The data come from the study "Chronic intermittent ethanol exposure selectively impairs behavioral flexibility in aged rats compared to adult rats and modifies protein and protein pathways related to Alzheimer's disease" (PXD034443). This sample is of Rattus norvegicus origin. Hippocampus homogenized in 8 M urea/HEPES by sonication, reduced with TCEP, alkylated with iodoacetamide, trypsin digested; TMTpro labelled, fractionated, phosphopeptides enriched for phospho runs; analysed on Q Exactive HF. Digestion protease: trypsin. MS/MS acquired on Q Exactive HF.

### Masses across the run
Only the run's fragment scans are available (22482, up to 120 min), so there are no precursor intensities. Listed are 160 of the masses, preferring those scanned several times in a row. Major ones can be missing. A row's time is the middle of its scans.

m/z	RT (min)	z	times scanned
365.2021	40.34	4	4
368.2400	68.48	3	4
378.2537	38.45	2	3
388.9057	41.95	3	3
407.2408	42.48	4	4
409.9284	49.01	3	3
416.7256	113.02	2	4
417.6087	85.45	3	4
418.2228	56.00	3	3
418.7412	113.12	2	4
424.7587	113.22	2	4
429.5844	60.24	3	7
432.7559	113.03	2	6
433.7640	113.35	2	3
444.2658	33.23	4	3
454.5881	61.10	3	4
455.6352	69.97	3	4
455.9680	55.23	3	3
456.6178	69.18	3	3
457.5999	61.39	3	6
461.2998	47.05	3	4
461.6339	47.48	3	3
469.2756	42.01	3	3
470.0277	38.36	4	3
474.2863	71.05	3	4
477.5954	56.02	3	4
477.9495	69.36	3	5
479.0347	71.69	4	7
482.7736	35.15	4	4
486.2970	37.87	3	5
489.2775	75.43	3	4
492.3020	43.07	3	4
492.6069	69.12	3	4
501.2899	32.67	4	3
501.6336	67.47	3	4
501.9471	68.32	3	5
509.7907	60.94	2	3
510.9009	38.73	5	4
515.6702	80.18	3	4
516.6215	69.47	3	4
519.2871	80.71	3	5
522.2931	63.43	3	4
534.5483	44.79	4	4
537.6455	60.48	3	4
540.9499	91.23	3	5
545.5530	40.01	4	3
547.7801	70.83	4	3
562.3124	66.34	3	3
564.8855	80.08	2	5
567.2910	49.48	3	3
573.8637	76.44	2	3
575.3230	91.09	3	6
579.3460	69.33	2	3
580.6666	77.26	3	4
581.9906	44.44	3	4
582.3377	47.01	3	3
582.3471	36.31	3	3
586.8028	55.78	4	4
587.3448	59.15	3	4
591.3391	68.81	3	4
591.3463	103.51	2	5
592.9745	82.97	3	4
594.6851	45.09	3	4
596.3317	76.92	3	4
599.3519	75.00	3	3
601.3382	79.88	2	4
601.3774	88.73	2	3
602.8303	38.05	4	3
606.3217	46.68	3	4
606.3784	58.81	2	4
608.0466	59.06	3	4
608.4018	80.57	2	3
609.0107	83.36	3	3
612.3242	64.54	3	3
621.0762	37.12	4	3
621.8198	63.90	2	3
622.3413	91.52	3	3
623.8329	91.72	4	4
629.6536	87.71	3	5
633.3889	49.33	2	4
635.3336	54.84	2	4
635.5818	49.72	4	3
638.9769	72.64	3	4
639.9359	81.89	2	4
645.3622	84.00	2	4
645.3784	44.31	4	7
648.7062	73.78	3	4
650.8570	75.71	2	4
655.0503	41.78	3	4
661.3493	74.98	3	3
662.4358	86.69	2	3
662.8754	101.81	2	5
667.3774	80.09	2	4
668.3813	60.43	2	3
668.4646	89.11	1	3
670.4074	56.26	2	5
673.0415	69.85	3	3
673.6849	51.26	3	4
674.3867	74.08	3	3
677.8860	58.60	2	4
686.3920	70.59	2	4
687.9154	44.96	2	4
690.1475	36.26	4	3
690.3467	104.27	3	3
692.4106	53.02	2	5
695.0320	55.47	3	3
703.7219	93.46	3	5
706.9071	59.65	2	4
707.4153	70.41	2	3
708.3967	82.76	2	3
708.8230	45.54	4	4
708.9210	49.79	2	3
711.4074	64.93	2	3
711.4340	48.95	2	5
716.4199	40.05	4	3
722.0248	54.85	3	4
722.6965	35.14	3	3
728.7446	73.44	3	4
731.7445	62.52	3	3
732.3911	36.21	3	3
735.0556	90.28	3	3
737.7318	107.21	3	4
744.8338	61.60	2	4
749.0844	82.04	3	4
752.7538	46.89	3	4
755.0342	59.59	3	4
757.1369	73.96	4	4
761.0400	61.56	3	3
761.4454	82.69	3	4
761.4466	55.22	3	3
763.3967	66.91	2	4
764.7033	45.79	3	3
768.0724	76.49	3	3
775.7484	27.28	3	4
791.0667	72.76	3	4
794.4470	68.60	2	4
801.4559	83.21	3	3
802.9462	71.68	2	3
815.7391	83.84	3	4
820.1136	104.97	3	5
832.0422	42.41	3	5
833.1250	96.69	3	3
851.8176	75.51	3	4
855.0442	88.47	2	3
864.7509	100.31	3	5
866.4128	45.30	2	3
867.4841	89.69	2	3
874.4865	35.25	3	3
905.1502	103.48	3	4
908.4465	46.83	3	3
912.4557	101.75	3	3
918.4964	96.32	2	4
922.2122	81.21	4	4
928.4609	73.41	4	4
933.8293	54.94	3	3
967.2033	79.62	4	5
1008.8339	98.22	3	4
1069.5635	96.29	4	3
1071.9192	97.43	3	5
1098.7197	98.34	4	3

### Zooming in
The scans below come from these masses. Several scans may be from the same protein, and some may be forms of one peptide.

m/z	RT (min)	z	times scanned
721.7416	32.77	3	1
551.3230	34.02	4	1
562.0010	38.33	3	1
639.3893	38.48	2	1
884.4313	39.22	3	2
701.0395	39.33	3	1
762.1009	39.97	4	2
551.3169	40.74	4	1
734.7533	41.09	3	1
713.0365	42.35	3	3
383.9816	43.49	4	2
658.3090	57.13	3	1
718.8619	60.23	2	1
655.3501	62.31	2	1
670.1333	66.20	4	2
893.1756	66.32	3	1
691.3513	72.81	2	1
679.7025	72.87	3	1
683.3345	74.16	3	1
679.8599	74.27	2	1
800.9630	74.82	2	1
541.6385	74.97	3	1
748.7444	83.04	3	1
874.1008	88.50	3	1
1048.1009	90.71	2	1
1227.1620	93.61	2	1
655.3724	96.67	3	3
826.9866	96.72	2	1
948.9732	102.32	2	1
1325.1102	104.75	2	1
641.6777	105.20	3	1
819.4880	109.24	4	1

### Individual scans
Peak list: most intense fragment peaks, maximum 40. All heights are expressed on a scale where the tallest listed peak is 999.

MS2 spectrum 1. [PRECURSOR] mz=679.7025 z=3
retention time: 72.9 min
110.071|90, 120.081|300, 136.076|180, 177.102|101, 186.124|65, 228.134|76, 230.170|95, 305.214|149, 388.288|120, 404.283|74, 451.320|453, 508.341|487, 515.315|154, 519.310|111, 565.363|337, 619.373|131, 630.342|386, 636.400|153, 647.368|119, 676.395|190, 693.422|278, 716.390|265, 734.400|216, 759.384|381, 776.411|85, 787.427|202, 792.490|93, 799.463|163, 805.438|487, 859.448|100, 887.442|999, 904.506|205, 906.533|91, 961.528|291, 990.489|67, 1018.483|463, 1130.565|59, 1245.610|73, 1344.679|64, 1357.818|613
Possible identities:
* [TMTpro]-E[Dehydrated]VDEQMLNVQNK[TMTpro] (confidence 85%)
* something unlisted (confidence 15%)
Explained peaks: 228.13 is LN internal; 305.21 is whole tag; 451.32 is y1; 515.32 is b2; 565.36 is y2; 630.34 is b3; 676.40 is y3-NH3; 693.42 is y3; 759.38 is b4; 792.49 is y4; 859.45 is a5; 887.44 is b5; 906.53 is y5; 990.49 is a6; 1018.48 is b6; 1245.61 is b8; 1344.68 is b9
Likely interfering peptide: [TMTpro]-VDQSAVGFEYQGK[TMTpro], 3+, precursor 679.37. Ions: 508.34 is y2; 519.31 is b2; 636.40 is y3; 647.37 is b3; 734.40 is b4; 799.46 is y4; 805.44 is b5; 904.51 is b6; 961.53 is b7

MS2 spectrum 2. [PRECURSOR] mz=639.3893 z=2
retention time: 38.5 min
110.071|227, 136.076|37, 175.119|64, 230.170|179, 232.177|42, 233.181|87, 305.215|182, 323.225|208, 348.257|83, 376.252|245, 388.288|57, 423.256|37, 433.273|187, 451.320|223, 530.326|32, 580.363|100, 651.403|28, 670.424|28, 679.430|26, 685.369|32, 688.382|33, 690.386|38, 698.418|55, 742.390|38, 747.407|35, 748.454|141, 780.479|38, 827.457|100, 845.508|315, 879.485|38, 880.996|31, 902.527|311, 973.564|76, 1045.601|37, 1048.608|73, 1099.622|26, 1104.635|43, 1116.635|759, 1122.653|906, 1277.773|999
Possible identities:
* [TMTpro]-AGPPAEK[TMTpro] (confidence 99%)
Explained peaks: 305.22 is whole tag; 348.26 is a1; 376.25 is b1; 423.26 is y5++; 433.27 is b2; 451.32 is y1; 530.33 is b3; 580.36 is y2; 651.40 is y3; 670.42 is a5; 698.42 is b5; 748.45 is y4; 827.46 is b6; 845.51 is y5; 902.53 is y6; 1277.77 is prec

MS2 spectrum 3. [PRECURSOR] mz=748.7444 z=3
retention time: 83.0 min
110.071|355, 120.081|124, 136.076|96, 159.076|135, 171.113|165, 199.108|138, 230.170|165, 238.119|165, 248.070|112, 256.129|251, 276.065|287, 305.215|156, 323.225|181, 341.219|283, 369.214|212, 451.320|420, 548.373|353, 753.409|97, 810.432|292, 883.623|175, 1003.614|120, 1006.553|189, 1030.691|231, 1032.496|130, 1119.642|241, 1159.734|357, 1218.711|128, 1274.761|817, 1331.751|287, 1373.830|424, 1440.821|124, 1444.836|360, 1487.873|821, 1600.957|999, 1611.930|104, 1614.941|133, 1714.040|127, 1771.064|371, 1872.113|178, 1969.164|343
Possible identities:
* DC[Carbamidomethyl]PTGILNVDEFK[TMTpro]K[TMTpro] (confidence 99%)
Explained peaks: 120.08 is immonium F; 159.08 is TG internal; 171.11 is GI internal; 199.11 is PT internal; 238.12 is PTG-H2O internal; 248.07 is a2; 256.13 is PTG internal; 276.07 is b2; 305.22 is whole tag; 341.22 is ILN internal; 369.21 is PTGI internal; 451.32 is y1; 883.62 is y2; 1030.69 is y3; 1159.73 is y4; 1274.76 is y5; 1373.83 is y6; 1487.87 is y7; 1600.96 is y8; 1714.04 is y9; 1771.06 is y10; 1872.11 is y11; 1969.16 is y12

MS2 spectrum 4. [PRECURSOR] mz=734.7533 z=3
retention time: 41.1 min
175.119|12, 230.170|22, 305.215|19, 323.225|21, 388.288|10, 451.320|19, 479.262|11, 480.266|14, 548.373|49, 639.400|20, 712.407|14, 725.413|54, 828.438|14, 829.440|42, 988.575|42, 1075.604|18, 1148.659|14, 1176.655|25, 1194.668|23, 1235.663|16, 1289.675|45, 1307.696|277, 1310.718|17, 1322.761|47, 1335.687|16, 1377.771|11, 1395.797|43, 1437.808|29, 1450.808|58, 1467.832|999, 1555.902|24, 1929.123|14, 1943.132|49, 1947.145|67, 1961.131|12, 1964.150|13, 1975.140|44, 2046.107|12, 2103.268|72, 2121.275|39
Possible identities:
* [TMTpro]-HTQEALK[TMTpro]AS[Phospho]PK[TMTpro] (confidence 50%)
* [TMTpro]-HT[Phospho]QEALK[TMTpro]ASPK[TMTpro] (confidence 10%)
* something unlisted (confidence 40%)
Explained peaks for the leading candidate: 305.22 is whole tag; 451.32 is y1; 548.37 is y2

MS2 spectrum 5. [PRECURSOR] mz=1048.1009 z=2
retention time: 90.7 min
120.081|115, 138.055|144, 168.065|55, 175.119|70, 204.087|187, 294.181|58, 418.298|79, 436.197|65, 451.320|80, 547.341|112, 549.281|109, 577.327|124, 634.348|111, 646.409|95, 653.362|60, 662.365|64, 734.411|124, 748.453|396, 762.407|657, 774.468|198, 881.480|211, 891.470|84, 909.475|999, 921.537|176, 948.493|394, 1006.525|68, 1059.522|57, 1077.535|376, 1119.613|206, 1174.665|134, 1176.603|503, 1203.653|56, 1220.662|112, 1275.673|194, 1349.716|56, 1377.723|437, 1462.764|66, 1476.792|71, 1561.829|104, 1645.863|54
Possible identities:
* [TMTpro]-IEVQFPETVPAEK[TMTpro] (confidence 99%)
Explained peaks: 120.08 is immonium F; 418.30 is b1; 451.32 is y1; 547.34 is b2; 646.41 is b3; 748.45 is y4; 774.47 is b4; 921.54 is b5; 1174.67 is y8

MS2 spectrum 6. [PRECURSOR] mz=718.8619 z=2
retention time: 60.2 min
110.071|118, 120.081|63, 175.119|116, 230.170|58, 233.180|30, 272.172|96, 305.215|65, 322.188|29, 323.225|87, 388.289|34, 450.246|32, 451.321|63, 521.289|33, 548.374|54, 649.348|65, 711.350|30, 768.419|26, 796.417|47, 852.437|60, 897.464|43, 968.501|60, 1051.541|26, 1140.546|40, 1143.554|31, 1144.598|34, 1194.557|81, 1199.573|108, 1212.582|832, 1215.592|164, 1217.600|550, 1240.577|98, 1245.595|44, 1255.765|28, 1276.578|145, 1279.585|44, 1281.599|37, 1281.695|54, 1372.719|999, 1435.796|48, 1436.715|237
Possible identities:
* [TMTpro]-SEQFTAM[Oxidation]FR (confidence 90%)
Explained peaks: 120.08 is immonium F; 175.12 is y1; 305.22 is whole tag; 322.19 is y2; 521.29 is b2; 649.35 is b3; 768.42 is a4; 796.42 is b4; 852.44 is y7-CH4SO; 897.46 is b5; 968.50 is b6; 1051.54 is b7-CH4SO; 1436.72 is prec

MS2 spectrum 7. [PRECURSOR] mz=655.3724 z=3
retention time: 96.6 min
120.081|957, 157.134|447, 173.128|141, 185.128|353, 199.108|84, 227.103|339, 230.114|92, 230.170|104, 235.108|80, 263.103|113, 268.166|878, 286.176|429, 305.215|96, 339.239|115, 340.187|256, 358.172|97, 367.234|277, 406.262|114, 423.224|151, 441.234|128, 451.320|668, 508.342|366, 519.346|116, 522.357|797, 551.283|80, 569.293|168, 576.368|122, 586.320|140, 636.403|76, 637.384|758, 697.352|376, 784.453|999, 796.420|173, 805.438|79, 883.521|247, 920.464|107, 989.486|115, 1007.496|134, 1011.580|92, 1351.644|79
Possible identities:
* ALTVPELTQQVFDAK[TMTpro] (confidence 99%)
Explained peaks: 120.08 is immonium F; 157.13 is a2; 185.13 is b2; 199.11 is PE-CO internal; 227.10 is PE internal; 230.11 is TQ internal; 235.11 is FD-CO internal; 263.10 is FD internal; 268.17 is b3-H2O; 286.18 is b3; 305.22 is whole tag; 340.19 is PEL internal; 358.17 is TQQ internal; 367.23 is b4-H2O; 441.23 is PELT internal; 451.32 is y1; 522.36 is y2; 569.29 is PELTQ internal; 637.38 is y3; 697.35 is PELTQQ internal; 784.45 is y4; 883.52 is y5; 1011.58 is y6

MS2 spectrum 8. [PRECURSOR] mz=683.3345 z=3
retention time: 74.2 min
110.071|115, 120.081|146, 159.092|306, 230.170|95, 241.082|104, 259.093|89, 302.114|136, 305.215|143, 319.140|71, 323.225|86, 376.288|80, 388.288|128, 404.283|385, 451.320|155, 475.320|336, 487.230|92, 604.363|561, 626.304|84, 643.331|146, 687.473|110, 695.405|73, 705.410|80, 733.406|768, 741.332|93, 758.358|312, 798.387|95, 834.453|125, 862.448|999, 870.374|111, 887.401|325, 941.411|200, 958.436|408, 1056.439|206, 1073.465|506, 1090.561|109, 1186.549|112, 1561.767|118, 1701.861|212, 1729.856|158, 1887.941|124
Possible identities:
* [TMTpro]-VAEEELDAEDRPAWN (confidence 99%)
Explained peaks: 159.09 is immonium W; 241.08 is EE-H2O internal; 259.09 is EE internal; 302.11 is y2-NH3; 305.22 is whole tag; 319.14 is y2; 376.29 is a1; 404.28 is b1; 475.32 is b2; 487.23 is y4; 604.36 is b3; 626.30 is y5-NH3; 643.33 is y5; 705.41 is a4; 733.41 is b4; 741.33 is y6-NH3; 758.36 is y6; 834.45 is a5; 862.45 is b5; 870.37 is y7-NH3; 887.40 is y7; 941.41 is y8-NH3; 958.44 is y8; 1056.44 is y9-NH3; 1073.47 is y9; 1090.56 is b7; 1186.55 is y10; 1561.77 is b11; 1701.86 is a13; 1729.86 is b13

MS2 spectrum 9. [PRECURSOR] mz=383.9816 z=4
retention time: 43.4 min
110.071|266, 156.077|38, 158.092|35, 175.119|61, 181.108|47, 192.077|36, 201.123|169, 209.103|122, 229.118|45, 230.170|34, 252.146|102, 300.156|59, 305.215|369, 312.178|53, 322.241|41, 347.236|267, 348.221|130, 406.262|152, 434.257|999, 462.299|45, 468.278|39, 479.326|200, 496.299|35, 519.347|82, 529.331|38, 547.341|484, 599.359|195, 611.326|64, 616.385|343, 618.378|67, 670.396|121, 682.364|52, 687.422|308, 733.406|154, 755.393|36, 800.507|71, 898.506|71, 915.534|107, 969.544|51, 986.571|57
Possible identities: none found

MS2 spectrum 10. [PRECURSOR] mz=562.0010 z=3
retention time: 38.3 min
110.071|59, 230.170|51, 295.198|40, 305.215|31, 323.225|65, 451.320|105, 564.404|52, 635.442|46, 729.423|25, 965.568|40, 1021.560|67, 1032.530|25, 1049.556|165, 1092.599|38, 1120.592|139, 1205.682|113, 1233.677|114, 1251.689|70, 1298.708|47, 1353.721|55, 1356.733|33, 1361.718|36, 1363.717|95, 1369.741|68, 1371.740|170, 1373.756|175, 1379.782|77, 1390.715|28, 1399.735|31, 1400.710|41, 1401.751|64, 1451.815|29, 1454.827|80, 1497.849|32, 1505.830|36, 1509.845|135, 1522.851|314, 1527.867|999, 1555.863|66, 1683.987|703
Possible identities:
* [TMTpro]-VRGESSEALK[TMTpro] (confidence 90%)
Explained peaks: 305.22 is whole tag; 451.32 is y1; 564.40 is y2; 635.44 is y3; 729.42 is b4-NH3; 1021.56 is a7; 1032.53 is b7-NH3; 1049.56 is b7; 1092.60 is a8; 1120.59 is b8; 1205.68 is a9; 1233.68 is b9; 1683.99 is prec

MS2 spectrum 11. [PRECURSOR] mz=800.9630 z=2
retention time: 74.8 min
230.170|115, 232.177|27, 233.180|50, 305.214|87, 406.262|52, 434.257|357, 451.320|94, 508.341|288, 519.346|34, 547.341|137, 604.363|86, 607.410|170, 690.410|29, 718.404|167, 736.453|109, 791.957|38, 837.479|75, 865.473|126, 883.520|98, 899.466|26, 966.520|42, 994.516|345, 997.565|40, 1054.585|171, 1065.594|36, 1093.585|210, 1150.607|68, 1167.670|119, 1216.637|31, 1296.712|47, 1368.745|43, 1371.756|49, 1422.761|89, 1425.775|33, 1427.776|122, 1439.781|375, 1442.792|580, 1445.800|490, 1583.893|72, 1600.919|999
Possible identities:
* [TMTpro]-EIGNFEVGK[TMTpro] (confidence 99%)
Explained peaks: 305.21 is whole tag; 406.26 is a1; 434.26 is b1; 451.32 is y1; 508.34 is y2; 519.35 is a2; 547.34 is b2; 604.36 is b3; 607.41 is y3; 690.41 is a4; 718.40 is b4; 736.45 is y4; 791.96 is prec-H2O++; 837.48 is a5; 865.47 is b5; 883.52 is y5; 966.52 is a6; 994.52 is b6; 997.57 is y6; 1054.59 is y7; 1065.59 is a7; 1093.59 is b7; 1150.61 is b8; 1167.67 is y8; 1600.92 is prec

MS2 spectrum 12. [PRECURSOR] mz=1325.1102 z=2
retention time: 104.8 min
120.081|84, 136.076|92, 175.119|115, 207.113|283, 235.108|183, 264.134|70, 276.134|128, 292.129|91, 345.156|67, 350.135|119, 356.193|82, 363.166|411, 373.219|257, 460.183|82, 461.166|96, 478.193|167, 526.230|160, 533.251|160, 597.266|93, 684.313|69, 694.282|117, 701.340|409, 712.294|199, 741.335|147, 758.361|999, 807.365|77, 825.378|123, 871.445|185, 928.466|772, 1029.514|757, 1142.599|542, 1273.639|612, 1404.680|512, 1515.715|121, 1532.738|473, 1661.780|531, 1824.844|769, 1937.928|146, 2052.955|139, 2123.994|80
Possible identities:
* SFQYADIYEQMMLTGLGPAC[Carbamidomethyl]PTR (confidence 99%)
Explained peaks: 120.08 is immonium F; 136.08 is immonium Y; 175.12 is y1; 207.11 is a2; 235.11 is b2; 264.13 is QY-CO internal; 276.13 is FQ internal; 292.13 is QY internal; 345.16 is b3-H2O; 350.14 is YAD internal; 356.19 is y3-NH3; 363.17 is b3; 373.22 is y3; 478.19 is QYAD internal; 526.23 is b4; 533.25 is y4; 597.27 is b5; 684.31 is y6-NH3; 694.28 is b6-H2O; 701.34 is y6; 712.29 is b6; 741.34 is y7-NH3; 758.36 is y7; 807.37 is b7-H2O; 825.38 is b7; 871.45 is y8; 928.47 is y9; 1029.51 is y10; 1142.60 is y11; 1273.64 is y12; 1404.68 is y13; 1515.72 is y14-NH3; 1532.74 is y14; 1661.78 is y15; 1824.84 is y16; 1937.93 is y17; 2052.96 is y18; 2123.99 is y19

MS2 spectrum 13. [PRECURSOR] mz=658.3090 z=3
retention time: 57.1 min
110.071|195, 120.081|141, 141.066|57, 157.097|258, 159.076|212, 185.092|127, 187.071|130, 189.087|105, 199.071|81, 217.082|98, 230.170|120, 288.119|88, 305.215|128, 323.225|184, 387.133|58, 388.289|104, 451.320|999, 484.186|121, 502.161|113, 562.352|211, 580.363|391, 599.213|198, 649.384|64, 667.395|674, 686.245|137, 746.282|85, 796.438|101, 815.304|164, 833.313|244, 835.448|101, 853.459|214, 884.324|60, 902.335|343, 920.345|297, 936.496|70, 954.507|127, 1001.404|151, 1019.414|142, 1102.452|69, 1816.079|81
Possible identities:
* SPPC[Carbamidomethyl]EDFSVTGESEK[TMTpro] (confidence 99%)
Explained peaks: 120.08 is immonium F; 141.07 is TG-H2O internal; 157.10 is a2; 159.08 is TG internal; 185.09 is b2; 187.07 is GE internal; 189.09 is ES-CO internal; 199.07 is ES-H2O internal; 217.08 is ES internal; 288.12 is TGE internal; 305.22 is whole tag; 387.13 is PC[Carbamidomethyl]E internal; 451.32 is y1; 484.19 is PPC[Carbamidomethyl]E internal; 502.16 is PC[Carbamidomethyl]ED internal; 562.35 is y2-H2O; 580.36 is y2; 599.21 is PPC[Carbamidomethyl]ED internal; 649.38 is y3-H2O; 667.40 is y3; 686.25 is b6; 746.28 is PPC[Carbamidomethyl]EDF internal; 796.44 is y4; 815.30 is b7-H2O; 833.31 is b7; 835.45 is y5-H2O; 853.46 is y5; 902.34 is b8-H2O; 920.35 is b8; 936.50 is y6-H2O; 954.51 is y6; 1001.40 is b9-H2O; 1019.41 is b9; 1102.45 is b10-H2O

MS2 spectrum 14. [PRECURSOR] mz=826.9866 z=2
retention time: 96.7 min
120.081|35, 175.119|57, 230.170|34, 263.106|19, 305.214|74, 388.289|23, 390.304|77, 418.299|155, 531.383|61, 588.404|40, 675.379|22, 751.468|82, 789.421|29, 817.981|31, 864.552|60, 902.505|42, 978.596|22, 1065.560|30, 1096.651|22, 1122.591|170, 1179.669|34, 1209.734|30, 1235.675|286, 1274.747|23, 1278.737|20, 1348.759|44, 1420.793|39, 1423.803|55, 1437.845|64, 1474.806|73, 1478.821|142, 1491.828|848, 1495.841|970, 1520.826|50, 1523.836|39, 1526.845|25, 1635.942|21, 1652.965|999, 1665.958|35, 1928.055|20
Possible identities:
* [TMTpro]-ILGYLNSNVLSR (confidence 99%)
Explained peaks: 175.12 is y1; 305.21 is whole tag; 390.30 is a1; 418.30 is b1; 531.38 is b2; 588.40 is b3; 675.38 is y6; 751.47 is b4; 789.42 is y7; 817.98 is prec-H2O++; 864.55 is b5; 902.51 is y8; 978.60 is b6; 1065.56 is y9; 1122.59 is y10; 1179.67 is b8; 1235.68 is y11; 1278.74 is b9; 1652.97 is prec

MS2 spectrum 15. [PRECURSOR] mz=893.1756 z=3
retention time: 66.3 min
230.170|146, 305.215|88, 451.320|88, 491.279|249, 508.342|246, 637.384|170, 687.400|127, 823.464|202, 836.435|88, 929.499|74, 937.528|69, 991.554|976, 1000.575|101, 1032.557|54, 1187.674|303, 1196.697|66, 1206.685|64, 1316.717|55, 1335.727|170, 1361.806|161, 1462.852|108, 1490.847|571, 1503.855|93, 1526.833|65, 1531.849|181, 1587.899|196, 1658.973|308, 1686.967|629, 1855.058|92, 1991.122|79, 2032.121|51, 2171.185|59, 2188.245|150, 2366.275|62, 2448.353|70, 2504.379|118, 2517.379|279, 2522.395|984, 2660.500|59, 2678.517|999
Possible identities:
* [TMTpro]-GEPVGGQK[TMTpro]EPVPAWEGK[TMTpro] (confidence 99%)
Explained peaks: 305.22 is whole tag; 451.32 is y1; 491.28 is b2; 508.34 is y2; 637.38 is y3; 687.40 is b4; 823.46 is y4; 929.50 is b7; 991.55 is y6; 1187.67 is y8; 1316.72 is y9; 1361.81 is b8; 1462.85 is a9; 1490.85 is b9; 1587.90 is b10; 1658.97 is a11; 1686.97 is b11; 1855.06 is b13; 1991.12 is y13

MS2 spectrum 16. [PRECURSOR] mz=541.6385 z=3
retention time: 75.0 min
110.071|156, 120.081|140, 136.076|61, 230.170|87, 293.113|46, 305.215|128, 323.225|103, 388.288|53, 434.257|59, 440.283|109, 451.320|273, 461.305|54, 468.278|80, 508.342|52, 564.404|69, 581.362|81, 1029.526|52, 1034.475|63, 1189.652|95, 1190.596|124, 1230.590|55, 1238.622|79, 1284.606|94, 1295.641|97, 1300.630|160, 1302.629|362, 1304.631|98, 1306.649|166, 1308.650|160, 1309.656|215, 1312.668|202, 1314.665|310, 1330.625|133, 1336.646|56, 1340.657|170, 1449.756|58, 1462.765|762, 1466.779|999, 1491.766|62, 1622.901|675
Possible identities:
* [TMTpro]-EIGNFEVGK[TMTpro], carrying a sodium ion in place of a proton (+21.982 Da) at an undetermined site (confidence 30%)
* [TMTpro]-YLENQYGK[TMTpro] (confidence 20%)
* something unlisted (confidence 50%)
Explained peaks for the leading candidate: 120.08 is immonium F; 305.22 is whole tag; 434.26 is b1; 451.32 is y1; 508.34 is y2; 1189.65 is y8; 1622.90 is prec

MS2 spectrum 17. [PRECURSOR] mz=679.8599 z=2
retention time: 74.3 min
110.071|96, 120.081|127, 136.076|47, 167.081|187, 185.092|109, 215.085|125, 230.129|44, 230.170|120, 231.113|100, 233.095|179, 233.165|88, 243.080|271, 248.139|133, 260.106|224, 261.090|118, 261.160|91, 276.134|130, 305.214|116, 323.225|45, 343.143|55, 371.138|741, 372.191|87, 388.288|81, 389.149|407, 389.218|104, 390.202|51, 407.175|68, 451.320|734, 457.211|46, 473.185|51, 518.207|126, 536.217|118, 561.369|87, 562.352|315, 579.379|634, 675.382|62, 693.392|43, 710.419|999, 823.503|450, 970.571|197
Possible identities:
* EMQFLMQK[TMTpro] (confidence 99%)
Explained peaks: 120.08 is immonium F; 233.10 is a2; 233.17 is FL-CO internal; 243.08 is b2-H2O; 248.14 is QF-CO internal; 260.11 is MQ internal; 261.09 is b2; 261.16 is FL internal; 276.13 is QF internal; 305.21 is whole tag; 371.14 is b3-H2O; 389.15 is b3; 389.22 is QFL internal; 407.18 is MQF internal; 451.32 is y1; 518.21 is b4-H2O; 536.22 is b4; 561.37 is y2-H2O; 562.35 is y2-NH3; 579.38 is y2; 693.39 is y3-NH3; 710.42 is y3; 823.50 is y4; 970.57 is y5

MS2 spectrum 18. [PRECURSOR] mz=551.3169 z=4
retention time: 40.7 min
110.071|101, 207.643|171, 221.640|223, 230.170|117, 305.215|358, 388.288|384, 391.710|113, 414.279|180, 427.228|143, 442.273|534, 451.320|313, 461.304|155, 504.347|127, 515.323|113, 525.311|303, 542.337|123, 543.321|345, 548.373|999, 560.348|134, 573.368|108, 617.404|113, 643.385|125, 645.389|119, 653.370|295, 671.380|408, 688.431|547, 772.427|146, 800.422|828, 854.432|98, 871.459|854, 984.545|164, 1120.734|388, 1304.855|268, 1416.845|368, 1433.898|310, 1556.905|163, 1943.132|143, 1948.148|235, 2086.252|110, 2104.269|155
Possible identities:
* [TMTpro]-HTQEALK[TMTpro]AS[Phospho]PK[TMTpro] (confidence 99%)
Explained peaks: 110.07 is immonium H; 221.64 is b1++; 305.22 is whole tag; 391.71 is b4-H2O++; 414.28 is a1; 427.23 is b5-H2O++; 442.27 is b1; 451.32 is y1; 504.35 is K[TMTpro]A internal; 515.32 is a2; 525.31 is b2-H2O; 543.32 is b2; 548.37 is y2; 643.39 is a3; 653.37 is b3-H2O; 671.38 is b3; 688.43 is y4-H3PO4; 772.43 is a4; 800.42 is b4; 854.43 is b5-NH3; 871.46 is b5; 984.55 is b6; 1120.73 is y5-H3PO4; 1304.86 is y7-H3PO4; 1416.85 is b7; 1433.90 is y8-H3PO4; 1556.91 is b9-H3PO4

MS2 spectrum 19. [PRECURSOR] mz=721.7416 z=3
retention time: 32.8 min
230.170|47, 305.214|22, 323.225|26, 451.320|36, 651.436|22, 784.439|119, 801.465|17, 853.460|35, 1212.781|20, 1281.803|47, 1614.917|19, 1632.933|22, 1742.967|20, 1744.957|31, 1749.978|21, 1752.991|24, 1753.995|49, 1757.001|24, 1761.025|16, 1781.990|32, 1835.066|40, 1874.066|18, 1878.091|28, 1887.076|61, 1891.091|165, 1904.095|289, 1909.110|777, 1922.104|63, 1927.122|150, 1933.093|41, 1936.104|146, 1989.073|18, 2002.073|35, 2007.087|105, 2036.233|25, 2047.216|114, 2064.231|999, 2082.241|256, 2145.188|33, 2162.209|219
Possible identities:
* [TMTpro]-HRADS[Phospho]K[TMTpro]ESLK[TMTpro] (confidence 90%)
Explained peaks: 305.21 is whole tag; 451.32 is y1; 651.44 is y3; 784.44 is b4; 853.46 is b5-H3PO4; 1212.78 is y5; 1281.80 is y6-H3PO4; 1614.92 is b9-H3PO4

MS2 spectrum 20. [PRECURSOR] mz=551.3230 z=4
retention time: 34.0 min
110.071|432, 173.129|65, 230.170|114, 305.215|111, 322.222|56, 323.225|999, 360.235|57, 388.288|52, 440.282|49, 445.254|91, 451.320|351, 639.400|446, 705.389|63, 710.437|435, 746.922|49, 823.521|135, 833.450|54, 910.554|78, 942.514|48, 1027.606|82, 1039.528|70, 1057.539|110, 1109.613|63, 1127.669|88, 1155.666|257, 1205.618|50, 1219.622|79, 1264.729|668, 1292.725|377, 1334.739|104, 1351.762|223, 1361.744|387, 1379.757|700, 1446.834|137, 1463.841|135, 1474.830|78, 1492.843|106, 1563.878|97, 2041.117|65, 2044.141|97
Possible identities:
* [TMTpro]-RYSYGEK[TMTpro]ASTK[TMTpro] (confidence 50%)
* something unlisted (confidence 50%)
Explained peaks: 305.22 is whole tag; 451.32 is y1; 639.40 is y3; 710.44 is y4; 746.92 is b7++; 1474.83 is b7-H2O; 1492.84 is b7; 1563.88 is b8

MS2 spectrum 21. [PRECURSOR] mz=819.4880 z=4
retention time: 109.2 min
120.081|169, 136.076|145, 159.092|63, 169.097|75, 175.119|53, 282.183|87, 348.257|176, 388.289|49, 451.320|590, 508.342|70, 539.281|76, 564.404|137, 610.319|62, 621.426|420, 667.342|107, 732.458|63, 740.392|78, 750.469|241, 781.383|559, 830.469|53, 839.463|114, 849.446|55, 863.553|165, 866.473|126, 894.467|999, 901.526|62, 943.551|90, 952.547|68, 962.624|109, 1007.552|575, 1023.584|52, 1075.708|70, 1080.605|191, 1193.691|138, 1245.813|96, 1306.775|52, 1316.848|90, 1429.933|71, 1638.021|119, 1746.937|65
Possible identities:
* [TMTpro]-SM[Oxidation]AGNIIPAIATTNAVIAGLIVLEGLK[TMTpro] (confidence 99%)
Explained peaks: 169.10 is PA internal; 282.18 is IPA internal; 451.32 is y1; 539.28 is b2; 564.40 is y2; 610.32 is b3; 621.43 is y3; 667.34 is b4; 732.46 is y4-H2O; 750.47 is y4; 781.38 is b5; 830.47 is b6-CH4SO; 863.55 is y5; 866.47 is a6; 894.47 is b6; 943.55 is b7-CH4SO; 962.62 is y6; 1007.55 is b7; 1075.71 is y7; 1245.81 is y9; 1316.85 is y10; 1429.93 is y11; 1746.94 is b15

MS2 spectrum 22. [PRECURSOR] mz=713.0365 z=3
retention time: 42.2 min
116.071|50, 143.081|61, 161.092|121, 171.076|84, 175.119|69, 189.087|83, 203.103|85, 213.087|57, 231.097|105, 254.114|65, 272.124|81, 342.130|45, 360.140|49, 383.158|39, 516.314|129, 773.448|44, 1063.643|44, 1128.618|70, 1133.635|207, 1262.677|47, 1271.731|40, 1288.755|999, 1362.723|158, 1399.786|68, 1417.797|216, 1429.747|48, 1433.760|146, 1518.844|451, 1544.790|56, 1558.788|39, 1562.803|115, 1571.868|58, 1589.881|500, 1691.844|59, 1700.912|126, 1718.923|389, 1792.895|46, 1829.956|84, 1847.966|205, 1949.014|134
Possible identities:
* TSTEEATEPQK[TMTpro]DEVLR (confidence 99%)
Explained peaks: 161.09 is a2; 171.08 is b2-H2O; 175.12 is y1; 189.09 is b2; 203.10 is TE-CO internal; 213.09 is TE-H2O internal; 231.10 is TE internal; 272.12 is b3-H2O; 342.13 is TEE-H2O internal; 360.14 is TEE internal; 516.31 is y4; 773.45 is PQK[TMTpro]D internal; 1063.64 is y6; 1271.73 is y8-NH3; 1288.76 is y8; 1399.79 is y9-H2O; 1417.80 is y9; 1518.84 is y10; 1571.87 is y11-H2O; 1589.88 is y11; 1700.91 is y12-H2O; 1718.92 is y12; 1829.96 is y13-H2O; 1847.97 is y13; 1949.01 is y14

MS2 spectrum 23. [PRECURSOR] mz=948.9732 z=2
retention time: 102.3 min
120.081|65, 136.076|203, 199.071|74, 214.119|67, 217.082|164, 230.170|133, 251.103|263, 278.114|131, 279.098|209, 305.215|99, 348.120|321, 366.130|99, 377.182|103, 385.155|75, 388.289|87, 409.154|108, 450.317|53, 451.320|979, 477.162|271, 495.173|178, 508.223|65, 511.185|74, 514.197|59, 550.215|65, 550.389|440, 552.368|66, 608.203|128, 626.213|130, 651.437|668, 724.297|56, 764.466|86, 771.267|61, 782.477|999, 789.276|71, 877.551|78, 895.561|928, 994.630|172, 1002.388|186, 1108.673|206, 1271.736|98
Possible identities:
* DYSEMYNVIMTVK[TMTpro] (confidence 99%)
Explained peaks: 136.08 is immonium Y; 199.07 is SE-H2O internal; 214.12 is NV internal; 217.08 is SE internal; 251.10 is a2; 278.11 is YN internal; 279.10 is b2; 305.22 is whole tag; 348.12 is b3-H2O; 366.13 is b3; 377.18 is YNV internal; 409.15 is MYN internal; 451.32 is y1; 477.16 is b4-H2O; 495.17 is b4; 508.22 is MYNV internal; 511.19 is YSEM internal; 550.39 is y2; 608.20 is b5-H2O; 626.21 is b5; 651.44 is y3; 764.47 is y4-H2O; 771.27 is b6-H2O; 782.48 is y4; 789.28 is b6; 877.55 is y5-H2O; 895.56 is y5; 994.63 is y6; 1002.39 is b8; 1108.67 is y7; 1271.74 is y8

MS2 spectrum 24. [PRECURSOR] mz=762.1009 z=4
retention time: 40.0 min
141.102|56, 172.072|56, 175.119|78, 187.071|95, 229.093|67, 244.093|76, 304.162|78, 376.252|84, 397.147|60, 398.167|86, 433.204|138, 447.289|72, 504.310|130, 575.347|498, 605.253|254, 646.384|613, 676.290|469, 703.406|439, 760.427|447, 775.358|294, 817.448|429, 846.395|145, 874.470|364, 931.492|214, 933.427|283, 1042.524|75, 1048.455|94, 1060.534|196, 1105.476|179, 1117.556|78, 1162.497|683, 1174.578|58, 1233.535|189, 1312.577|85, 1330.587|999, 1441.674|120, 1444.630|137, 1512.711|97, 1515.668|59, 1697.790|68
Possible identities:
* [TMTpro]-AAGAAGGGGGEGGGGGGGAANPAGGDSAVAGDEER (confidence 99%)
Explained peaks: 172.07 is GGG internal; 175.12 is y1; 187.07 is GE internal; 229.09 is GGGG internal; 244.09 is GGE internal; 304.16 is y2; 376.25 is b1; 398.17 is PAGGD internal; 433.20 is y3; 447.29 is b2; 504.31 is b3; 575.35 is b4; 605.25 is y5; 646.38 is b5; 676.29 is y6; 703.41 is b6; 760.43 is b7; 775.36 is y7; 817.45 is b8; 846.40 is y8; 874.47 is b9; 931.49 is b10; 933.43 is y9; 1042.52 is b11-H2O; 1048.46 is y10; 1060.53 is b11; 1105.48 is y11; 1117.56 is b12; 1162.50 is y12; 1174.58 is b13; 1233.54 is y13; 1312.58 is y14-H2O; 1330.59 is y14; 1441.67 is b18-H2O; 1444.63 is y15; 1512.71 is b19-H2O; 1515.67 is y16; 1697.79 is b21-H2O

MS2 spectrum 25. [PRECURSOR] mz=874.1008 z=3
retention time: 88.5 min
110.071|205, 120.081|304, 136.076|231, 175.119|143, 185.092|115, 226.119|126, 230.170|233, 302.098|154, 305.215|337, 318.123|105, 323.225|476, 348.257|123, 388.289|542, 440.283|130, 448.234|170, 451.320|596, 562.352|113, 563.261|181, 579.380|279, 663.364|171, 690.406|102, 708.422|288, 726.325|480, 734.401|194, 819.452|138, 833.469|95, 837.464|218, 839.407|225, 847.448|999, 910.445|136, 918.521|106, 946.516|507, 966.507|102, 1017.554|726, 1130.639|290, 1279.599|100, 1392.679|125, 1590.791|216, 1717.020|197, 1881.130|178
Possible identities:
* [Acetyl]-AADDK[TMTpro]VAILT[Phospho]DDEEEQK[TMTpro] (confidence 99%)
Explained peaks: 185.09 is b2; 302.10 is ADD internal; 305.22 is whole tag; 451.32 is y1; 562.35 is y2-NH3; 579.38 is y2; 663.36 is DDK[TMTpro] internal; 690.41 is y3-H2O; 708.42 is y3; 734.40 is ADDK[TMTpro] internal; 819.45 is y4-H2O; 837.46 is y4; 847.45 is b5; 918.52 is a6; 946.52 is b6; 966.51 is y5; 1017.55 is b7; 1130.64 is b8; 1279.60 is y8-H3PO4; 1392.68 is y9-H3PO4

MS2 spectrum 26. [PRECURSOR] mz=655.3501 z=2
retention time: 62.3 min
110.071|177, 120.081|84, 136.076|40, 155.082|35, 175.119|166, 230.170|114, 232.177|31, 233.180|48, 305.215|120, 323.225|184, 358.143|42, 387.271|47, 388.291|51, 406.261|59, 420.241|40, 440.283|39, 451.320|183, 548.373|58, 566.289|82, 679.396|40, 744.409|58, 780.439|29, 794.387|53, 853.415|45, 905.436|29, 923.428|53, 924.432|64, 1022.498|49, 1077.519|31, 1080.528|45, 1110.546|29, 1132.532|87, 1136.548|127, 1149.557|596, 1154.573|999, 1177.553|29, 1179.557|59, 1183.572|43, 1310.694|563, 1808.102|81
Possible identities:
* [TMTpro]-TC[Carbamidomethyl]PMEVLR (confidence 80%)
* something unlisted (confidence 20%)
Explained peaks: 175.12 is y1; 305.22 is whole tag; 387.27 is y3; 406.26 is b1; 566.29 is b2; 744.41 is y6; 794.39 is b4; 923.43 is b5; 1022.50 is b6

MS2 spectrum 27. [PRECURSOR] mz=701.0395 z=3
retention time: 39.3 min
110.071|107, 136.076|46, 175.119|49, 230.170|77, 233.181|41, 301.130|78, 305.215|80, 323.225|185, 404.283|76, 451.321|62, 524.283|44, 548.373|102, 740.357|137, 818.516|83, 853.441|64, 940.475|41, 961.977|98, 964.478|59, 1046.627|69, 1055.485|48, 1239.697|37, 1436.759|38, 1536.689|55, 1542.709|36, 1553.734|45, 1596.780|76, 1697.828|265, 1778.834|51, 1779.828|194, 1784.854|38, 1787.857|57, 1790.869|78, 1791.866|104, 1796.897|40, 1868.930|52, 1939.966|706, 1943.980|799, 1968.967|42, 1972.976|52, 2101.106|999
Possible identities:
* [TMTpro]-VTC[Carbamidomethyl]TC[Carbamidomethyl]EVENRPK[TMTpro] (confidence 99%)
Explained peaks: 305.22 is whole tag; 404.28 is b1; 451.32 is y1; 548.37 is y2; 818.52 is y4; 1046.63 is y6; 1055.49 is b6; 1436.76 is y9; 1553.73 is b10; 1596.78 is y10; 1697.83 is y11; 2101.11 is prec

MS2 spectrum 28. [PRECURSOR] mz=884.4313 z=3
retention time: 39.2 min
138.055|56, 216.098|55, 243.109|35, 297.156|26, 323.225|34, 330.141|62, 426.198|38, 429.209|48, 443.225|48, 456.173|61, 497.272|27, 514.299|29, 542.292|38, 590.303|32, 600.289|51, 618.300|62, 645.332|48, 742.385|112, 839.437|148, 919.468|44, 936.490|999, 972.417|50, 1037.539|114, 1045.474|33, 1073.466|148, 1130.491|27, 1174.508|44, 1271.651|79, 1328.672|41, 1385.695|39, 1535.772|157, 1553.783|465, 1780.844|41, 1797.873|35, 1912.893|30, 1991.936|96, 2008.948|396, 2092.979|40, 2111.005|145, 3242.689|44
Possible identities:
* ISQNVTPDQDPAGGPHTPPPPGTAGSR (confidence 90%)
Explained peaks: 216.10 is SQ internal; 243.11 is QN internal; 330.14 is SQN internal; 426.20 is b4-NH3; 429.21 is SQNV internal; 443.23 is b4; 456.17 is PDQD internal; 514.30 is a5; 542.29 is b5; 645.33 is y7; 742.39 is y8; 839.44 is y9; 919.47 is y10-NH3; 936.49 is y10; 1037.54 is y11; 1271.65 is y13; 1328.67 is y14; 1385.70 is y15; 1535.77 is y17-H2O; 1553.78 is y17; 1991.94 is y21-NH3; 2008.95 is y21; 2092.98 is y22-NH3

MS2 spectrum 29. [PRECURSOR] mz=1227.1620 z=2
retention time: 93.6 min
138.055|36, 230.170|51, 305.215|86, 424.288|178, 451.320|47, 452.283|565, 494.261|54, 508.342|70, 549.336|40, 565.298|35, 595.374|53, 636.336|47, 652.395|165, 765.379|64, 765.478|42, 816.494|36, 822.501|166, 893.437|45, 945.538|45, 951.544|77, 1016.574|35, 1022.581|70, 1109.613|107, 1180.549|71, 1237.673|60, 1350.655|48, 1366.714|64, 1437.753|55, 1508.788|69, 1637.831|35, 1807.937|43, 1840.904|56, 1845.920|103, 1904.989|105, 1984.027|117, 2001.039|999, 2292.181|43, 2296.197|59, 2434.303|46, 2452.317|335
Possible identities:
* [TMTpro]-FPPGLEAAEQSAEGLGSGK[TMTpro] (confidence 99%)
Explained peaks: 305.22 is whole tag; 424.29 is a1; 451.32 is y1; 452.28 is b1; 494.26 is PPGLE internal; 508.34 is y2; 549.34 is b2; 565.30 is PPGLEA internal; 595.37 is y3; 652.40 is y4; 765.48 is y5; 816.49 is b5; 822.50 is y6; 945.54 is b6; 951.54 is y7; 1016.57 is b7; 1022.58 is y8; 1109.61 is y9; 1237.67 is y10; 1366.71 is y11; 1437.75 is y12; 1508.79 is y13; 1637.83 is y14; 1807.94 is y16; 1904.99 is y17; 1984.03 is y18-H2O

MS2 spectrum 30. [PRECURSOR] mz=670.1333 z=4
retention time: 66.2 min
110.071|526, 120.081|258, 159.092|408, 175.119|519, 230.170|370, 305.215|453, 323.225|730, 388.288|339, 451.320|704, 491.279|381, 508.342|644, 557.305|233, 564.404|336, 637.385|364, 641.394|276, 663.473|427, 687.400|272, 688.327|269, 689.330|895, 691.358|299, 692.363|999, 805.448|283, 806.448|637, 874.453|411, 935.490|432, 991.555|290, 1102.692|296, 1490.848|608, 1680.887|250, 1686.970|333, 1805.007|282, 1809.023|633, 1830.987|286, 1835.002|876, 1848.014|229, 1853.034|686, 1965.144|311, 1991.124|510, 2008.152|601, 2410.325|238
The same neutral mass as scan 15, in a different charge state and at about the same time. The peaks in common include that scan's b4, b9, b11, y1, y2, y3, y6 and y13.
Possible identities:
* [TMTpro]-GEPVGGQK[TMTpro]EPVPAWEGK[TMTpro] (confidence 90%)
Explained peaks: 159.09 is immonium W; 305.22 is whole tag; 451.32 is y1; 491.28 is b2; 508.34 is y2; 637.39 is y3; 687.40 is b4; 805.45 is y4-H2O; 991.56 is y6; 1490.85 is b9; 1686.97 is b11; 1991.12 is y13

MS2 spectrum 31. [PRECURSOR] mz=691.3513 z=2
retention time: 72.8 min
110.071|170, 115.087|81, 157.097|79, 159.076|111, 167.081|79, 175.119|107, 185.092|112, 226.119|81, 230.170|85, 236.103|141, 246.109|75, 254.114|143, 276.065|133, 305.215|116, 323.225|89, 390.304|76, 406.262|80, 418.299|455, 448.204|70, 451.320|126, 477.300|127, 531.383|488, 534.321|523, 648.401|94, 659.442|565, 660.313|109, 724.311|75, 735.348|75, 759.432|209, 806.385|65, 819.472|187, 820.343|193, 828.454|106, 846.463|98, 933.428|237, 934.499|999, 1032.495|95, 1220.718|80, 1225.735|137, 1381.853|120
Possible identities:
* [TMTpro]-LLQC[Carbamidomethyl]DPSSAS (confidence 99%)
Explained peaks: 157.10 is PS-CO internal; 159.08 is y2-H2O; 167.08 is PS-H2O internal; 185.09 is PS internal; 246.11 is y3-H2O; 276.07 is C[Carbamidomethyl]D internal; 305.22 is whole tag; 390.30 is a1; 418.30 is b1; 448.20 is y5; 531.38 is b2; 659.44 is b3; 819.47 is b4; 934.50 is b5

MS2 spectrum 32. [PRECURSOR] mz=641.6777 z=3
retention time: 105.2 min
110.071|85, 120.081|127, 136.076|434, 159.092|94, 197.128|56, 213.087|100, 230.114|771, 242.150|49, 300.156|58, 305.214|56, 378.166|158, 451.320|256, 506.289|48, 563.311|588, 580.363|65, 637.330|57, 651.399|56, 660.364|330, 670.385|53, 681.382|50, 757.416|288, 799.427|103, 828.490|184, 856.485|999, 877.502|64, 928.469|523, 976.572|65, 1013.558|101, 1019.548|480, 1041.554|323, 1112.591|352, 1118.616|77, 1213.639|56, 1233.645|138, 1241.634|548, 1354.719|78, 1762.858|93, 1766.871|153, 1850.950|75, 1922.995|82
Possible identities:
* [TMTpro]-GGSGPPVYVDLAYIPN (confidence 99%)
Explained peaks: 136.08 is immonium Y; 197.13 is PV internal; 213.09 is y2-NH3; 230.11 is y2; 300.16 is DLA internal; 305.21 is whole tag; 378.17 is YVD internal; 506.29 is b3; 563.31 is b4; 660.36 is b5; 757.42 is b6; 828.49 is a7; 856.49 is b7; 1019.55 is b8; 1118.62 is b9; 1233.65 is b10

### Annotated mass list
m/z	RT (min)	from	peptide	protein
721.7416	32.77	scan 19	[TMTpro]-HRADS[Phospho]K[TMTpro]ESLK[TMTpro]	Map1a
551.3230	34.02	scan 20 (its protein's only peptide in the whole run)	[TMTpro]-RYSYGEK[TMTpro]ASTK[TMTpro] (uncertain)	RCG54781 (A6IID2), if the peptide is right (rests on one peptide)
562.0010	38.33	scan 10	[TMTpro]-VRGESSEALK[TMTpro]	Map1a
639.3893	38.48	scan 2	[TMTpro]-AGPPAEK[TMTpro]	Map1a
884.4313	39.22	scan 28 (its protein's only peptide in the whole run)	ISQNVTPDQDPAGGPHTPPPPGTAGSR	Fam114a1 (rests on one peptide)
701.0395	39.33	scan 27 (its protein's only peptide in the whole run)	[TMTpro]-VTC[Carbamidomethyl]TC[Carbamidomethyl]EVENRPK[TMTpro]	Chn3 (rests on one peptide)
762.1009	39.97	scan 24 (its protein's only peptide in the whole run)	[TMTpro]-AAGAAGGGGGEGGGGGGGAANPAGGDSAVAGDEER	Kcnq3 (rests on one peptide)
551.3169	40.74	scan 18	[TMTpro]-HTQEALK[TMTpro]AS[Phospho]PK[TMTpro]	Map1a
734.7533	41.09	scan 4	[TMTpro]-HTQEALK[TMTpro]AS[Phospho]PK[TMTpro] (uncertain)	Map1a, if the peptide is right
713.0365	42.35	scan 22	TSTEEATEPQK[TMTpro]DEVLR	Map1a
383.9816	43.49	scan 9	unknown	-
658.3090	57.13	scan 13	SPPC[Carbamidomethyl]EDFSVTGESEK[TMTpro]	Map1a
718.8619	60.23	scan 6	[TMTpro]-SEQFTAM[Oxidation]FR	Tubb5 (or a close relative)
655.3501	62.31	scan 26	[TMTpro]-TC[Carbamidomethyl]PMEVLR (uncertain)	Gda, if the peptide is right
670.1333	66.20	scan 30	[TMTpro]-GEPVGGQK[TMTpro]EPVPAWEGK[TMTpro]	Map1a
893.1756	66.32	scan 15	[TMTpro]-GEPVGGQK[TMTpro]EPVPAWEGK[TMTpro]	Map1a
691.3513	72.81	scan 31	[TMTpro]-LLQC[Carbamidomethyl]DPSSAS	Hpca (or a close relative)
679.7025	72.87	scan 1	[TMTpro]-E[Dehydrated]VDEQMLNVQNK[TMTpro]	Tubb5 (or a close relative)
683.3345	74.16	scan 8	[TMTpro]-VAEEELDAEDRPAWN	Slc6a17
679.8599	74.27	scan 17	EMQFLMQK[TMTpro]	Map1a
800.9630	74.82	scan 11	[TMTpro]-EIGNFEVGK[TMTpro]	Gda
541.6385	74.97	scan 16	[TMTpro]-EIGNFEVGK[TMTpro] plus a sodium ion in place of a proton (+21.982 Da), site not determined (only a guess)	Gda, if the peptide is right
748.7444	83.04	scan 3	DC[Carbamidomethyl]PTGILNVDEFK[TMTpro]K[TMTpro]	Hpca
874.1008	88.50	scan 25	[Acetyl]-AADDK[TMTpro]VAILT[Phospho]DDEEEQK[TMTpro]	Mfsd6
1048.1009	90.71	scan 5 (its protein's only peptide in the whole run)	[TMTpro]-IEVQFPETVPAEK[TMTpro]	Cntn4 (rests on one peptide)
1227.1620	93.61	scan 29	[TMTpro]-FPPGLEAAEQSAEGLGSGK[TMTpro]	Map1a
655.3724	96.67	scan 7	ALTVPELTQQVFDAK[TMTpro]	Tubb5
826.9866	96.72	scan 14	[TMTpro]-ILGYLNSNVLSR	Slc6a17
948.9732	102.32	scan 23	DYSEMYNVIMTVK[TMTpro]	Slc6a17
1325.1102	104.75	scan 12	SFQYADIYEQMMLTGLGPAC[Carbamidomethyl]PTR	Map1a
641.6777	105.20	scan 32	[TMTpro]-GGSGPPVYVDLAYIPN	Map1a
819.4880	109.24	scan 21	[TMTpro]-SM[Oxidation]AGNIIPAIATTNAVIAGLIVLEGLK[TMTpro]	Uba2

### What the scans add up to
- Scans 1, 6 and 7: 3 peptides of Tubulin beta-5 chain (Tubb5, P69897). These scans cover residues 283-297, 325-336 and 382-390 of its 444 residues. 2 of the peptides could also come from a close relative.
- Scans 2, 10, 12, 13, 15, 17, 18, 19, 22, 29, 30 and 32: 11 peptides of Microtubule-associated protein 1A (Map1a, P34926). These scans cover residues 211-218, 315-324, 380-389, 682-692, 907-921, 1112-1127, 1412-1418, 1626-1642, 1930-1952, 2244-2262 and 2656-2671 of its 2774 residues. Scan 4 may belong here too.
- Scans 3 and 31: 2 peptides of Neuron-specific calcium-binding protein hippocalcin (Hpca, P84076). These scans cover residues 37-50 and 182-191 of its 193 residues. 1 of the peptides could also come from a close relative.
- Scans 8, 14 and 23: 3 peptides of Sodium-dependent neutral amino acid transporter SLC6A17 (Slc6a17, P31662). These scans cover residues 50-64, 374-385 and 401-413 of its 727 residues.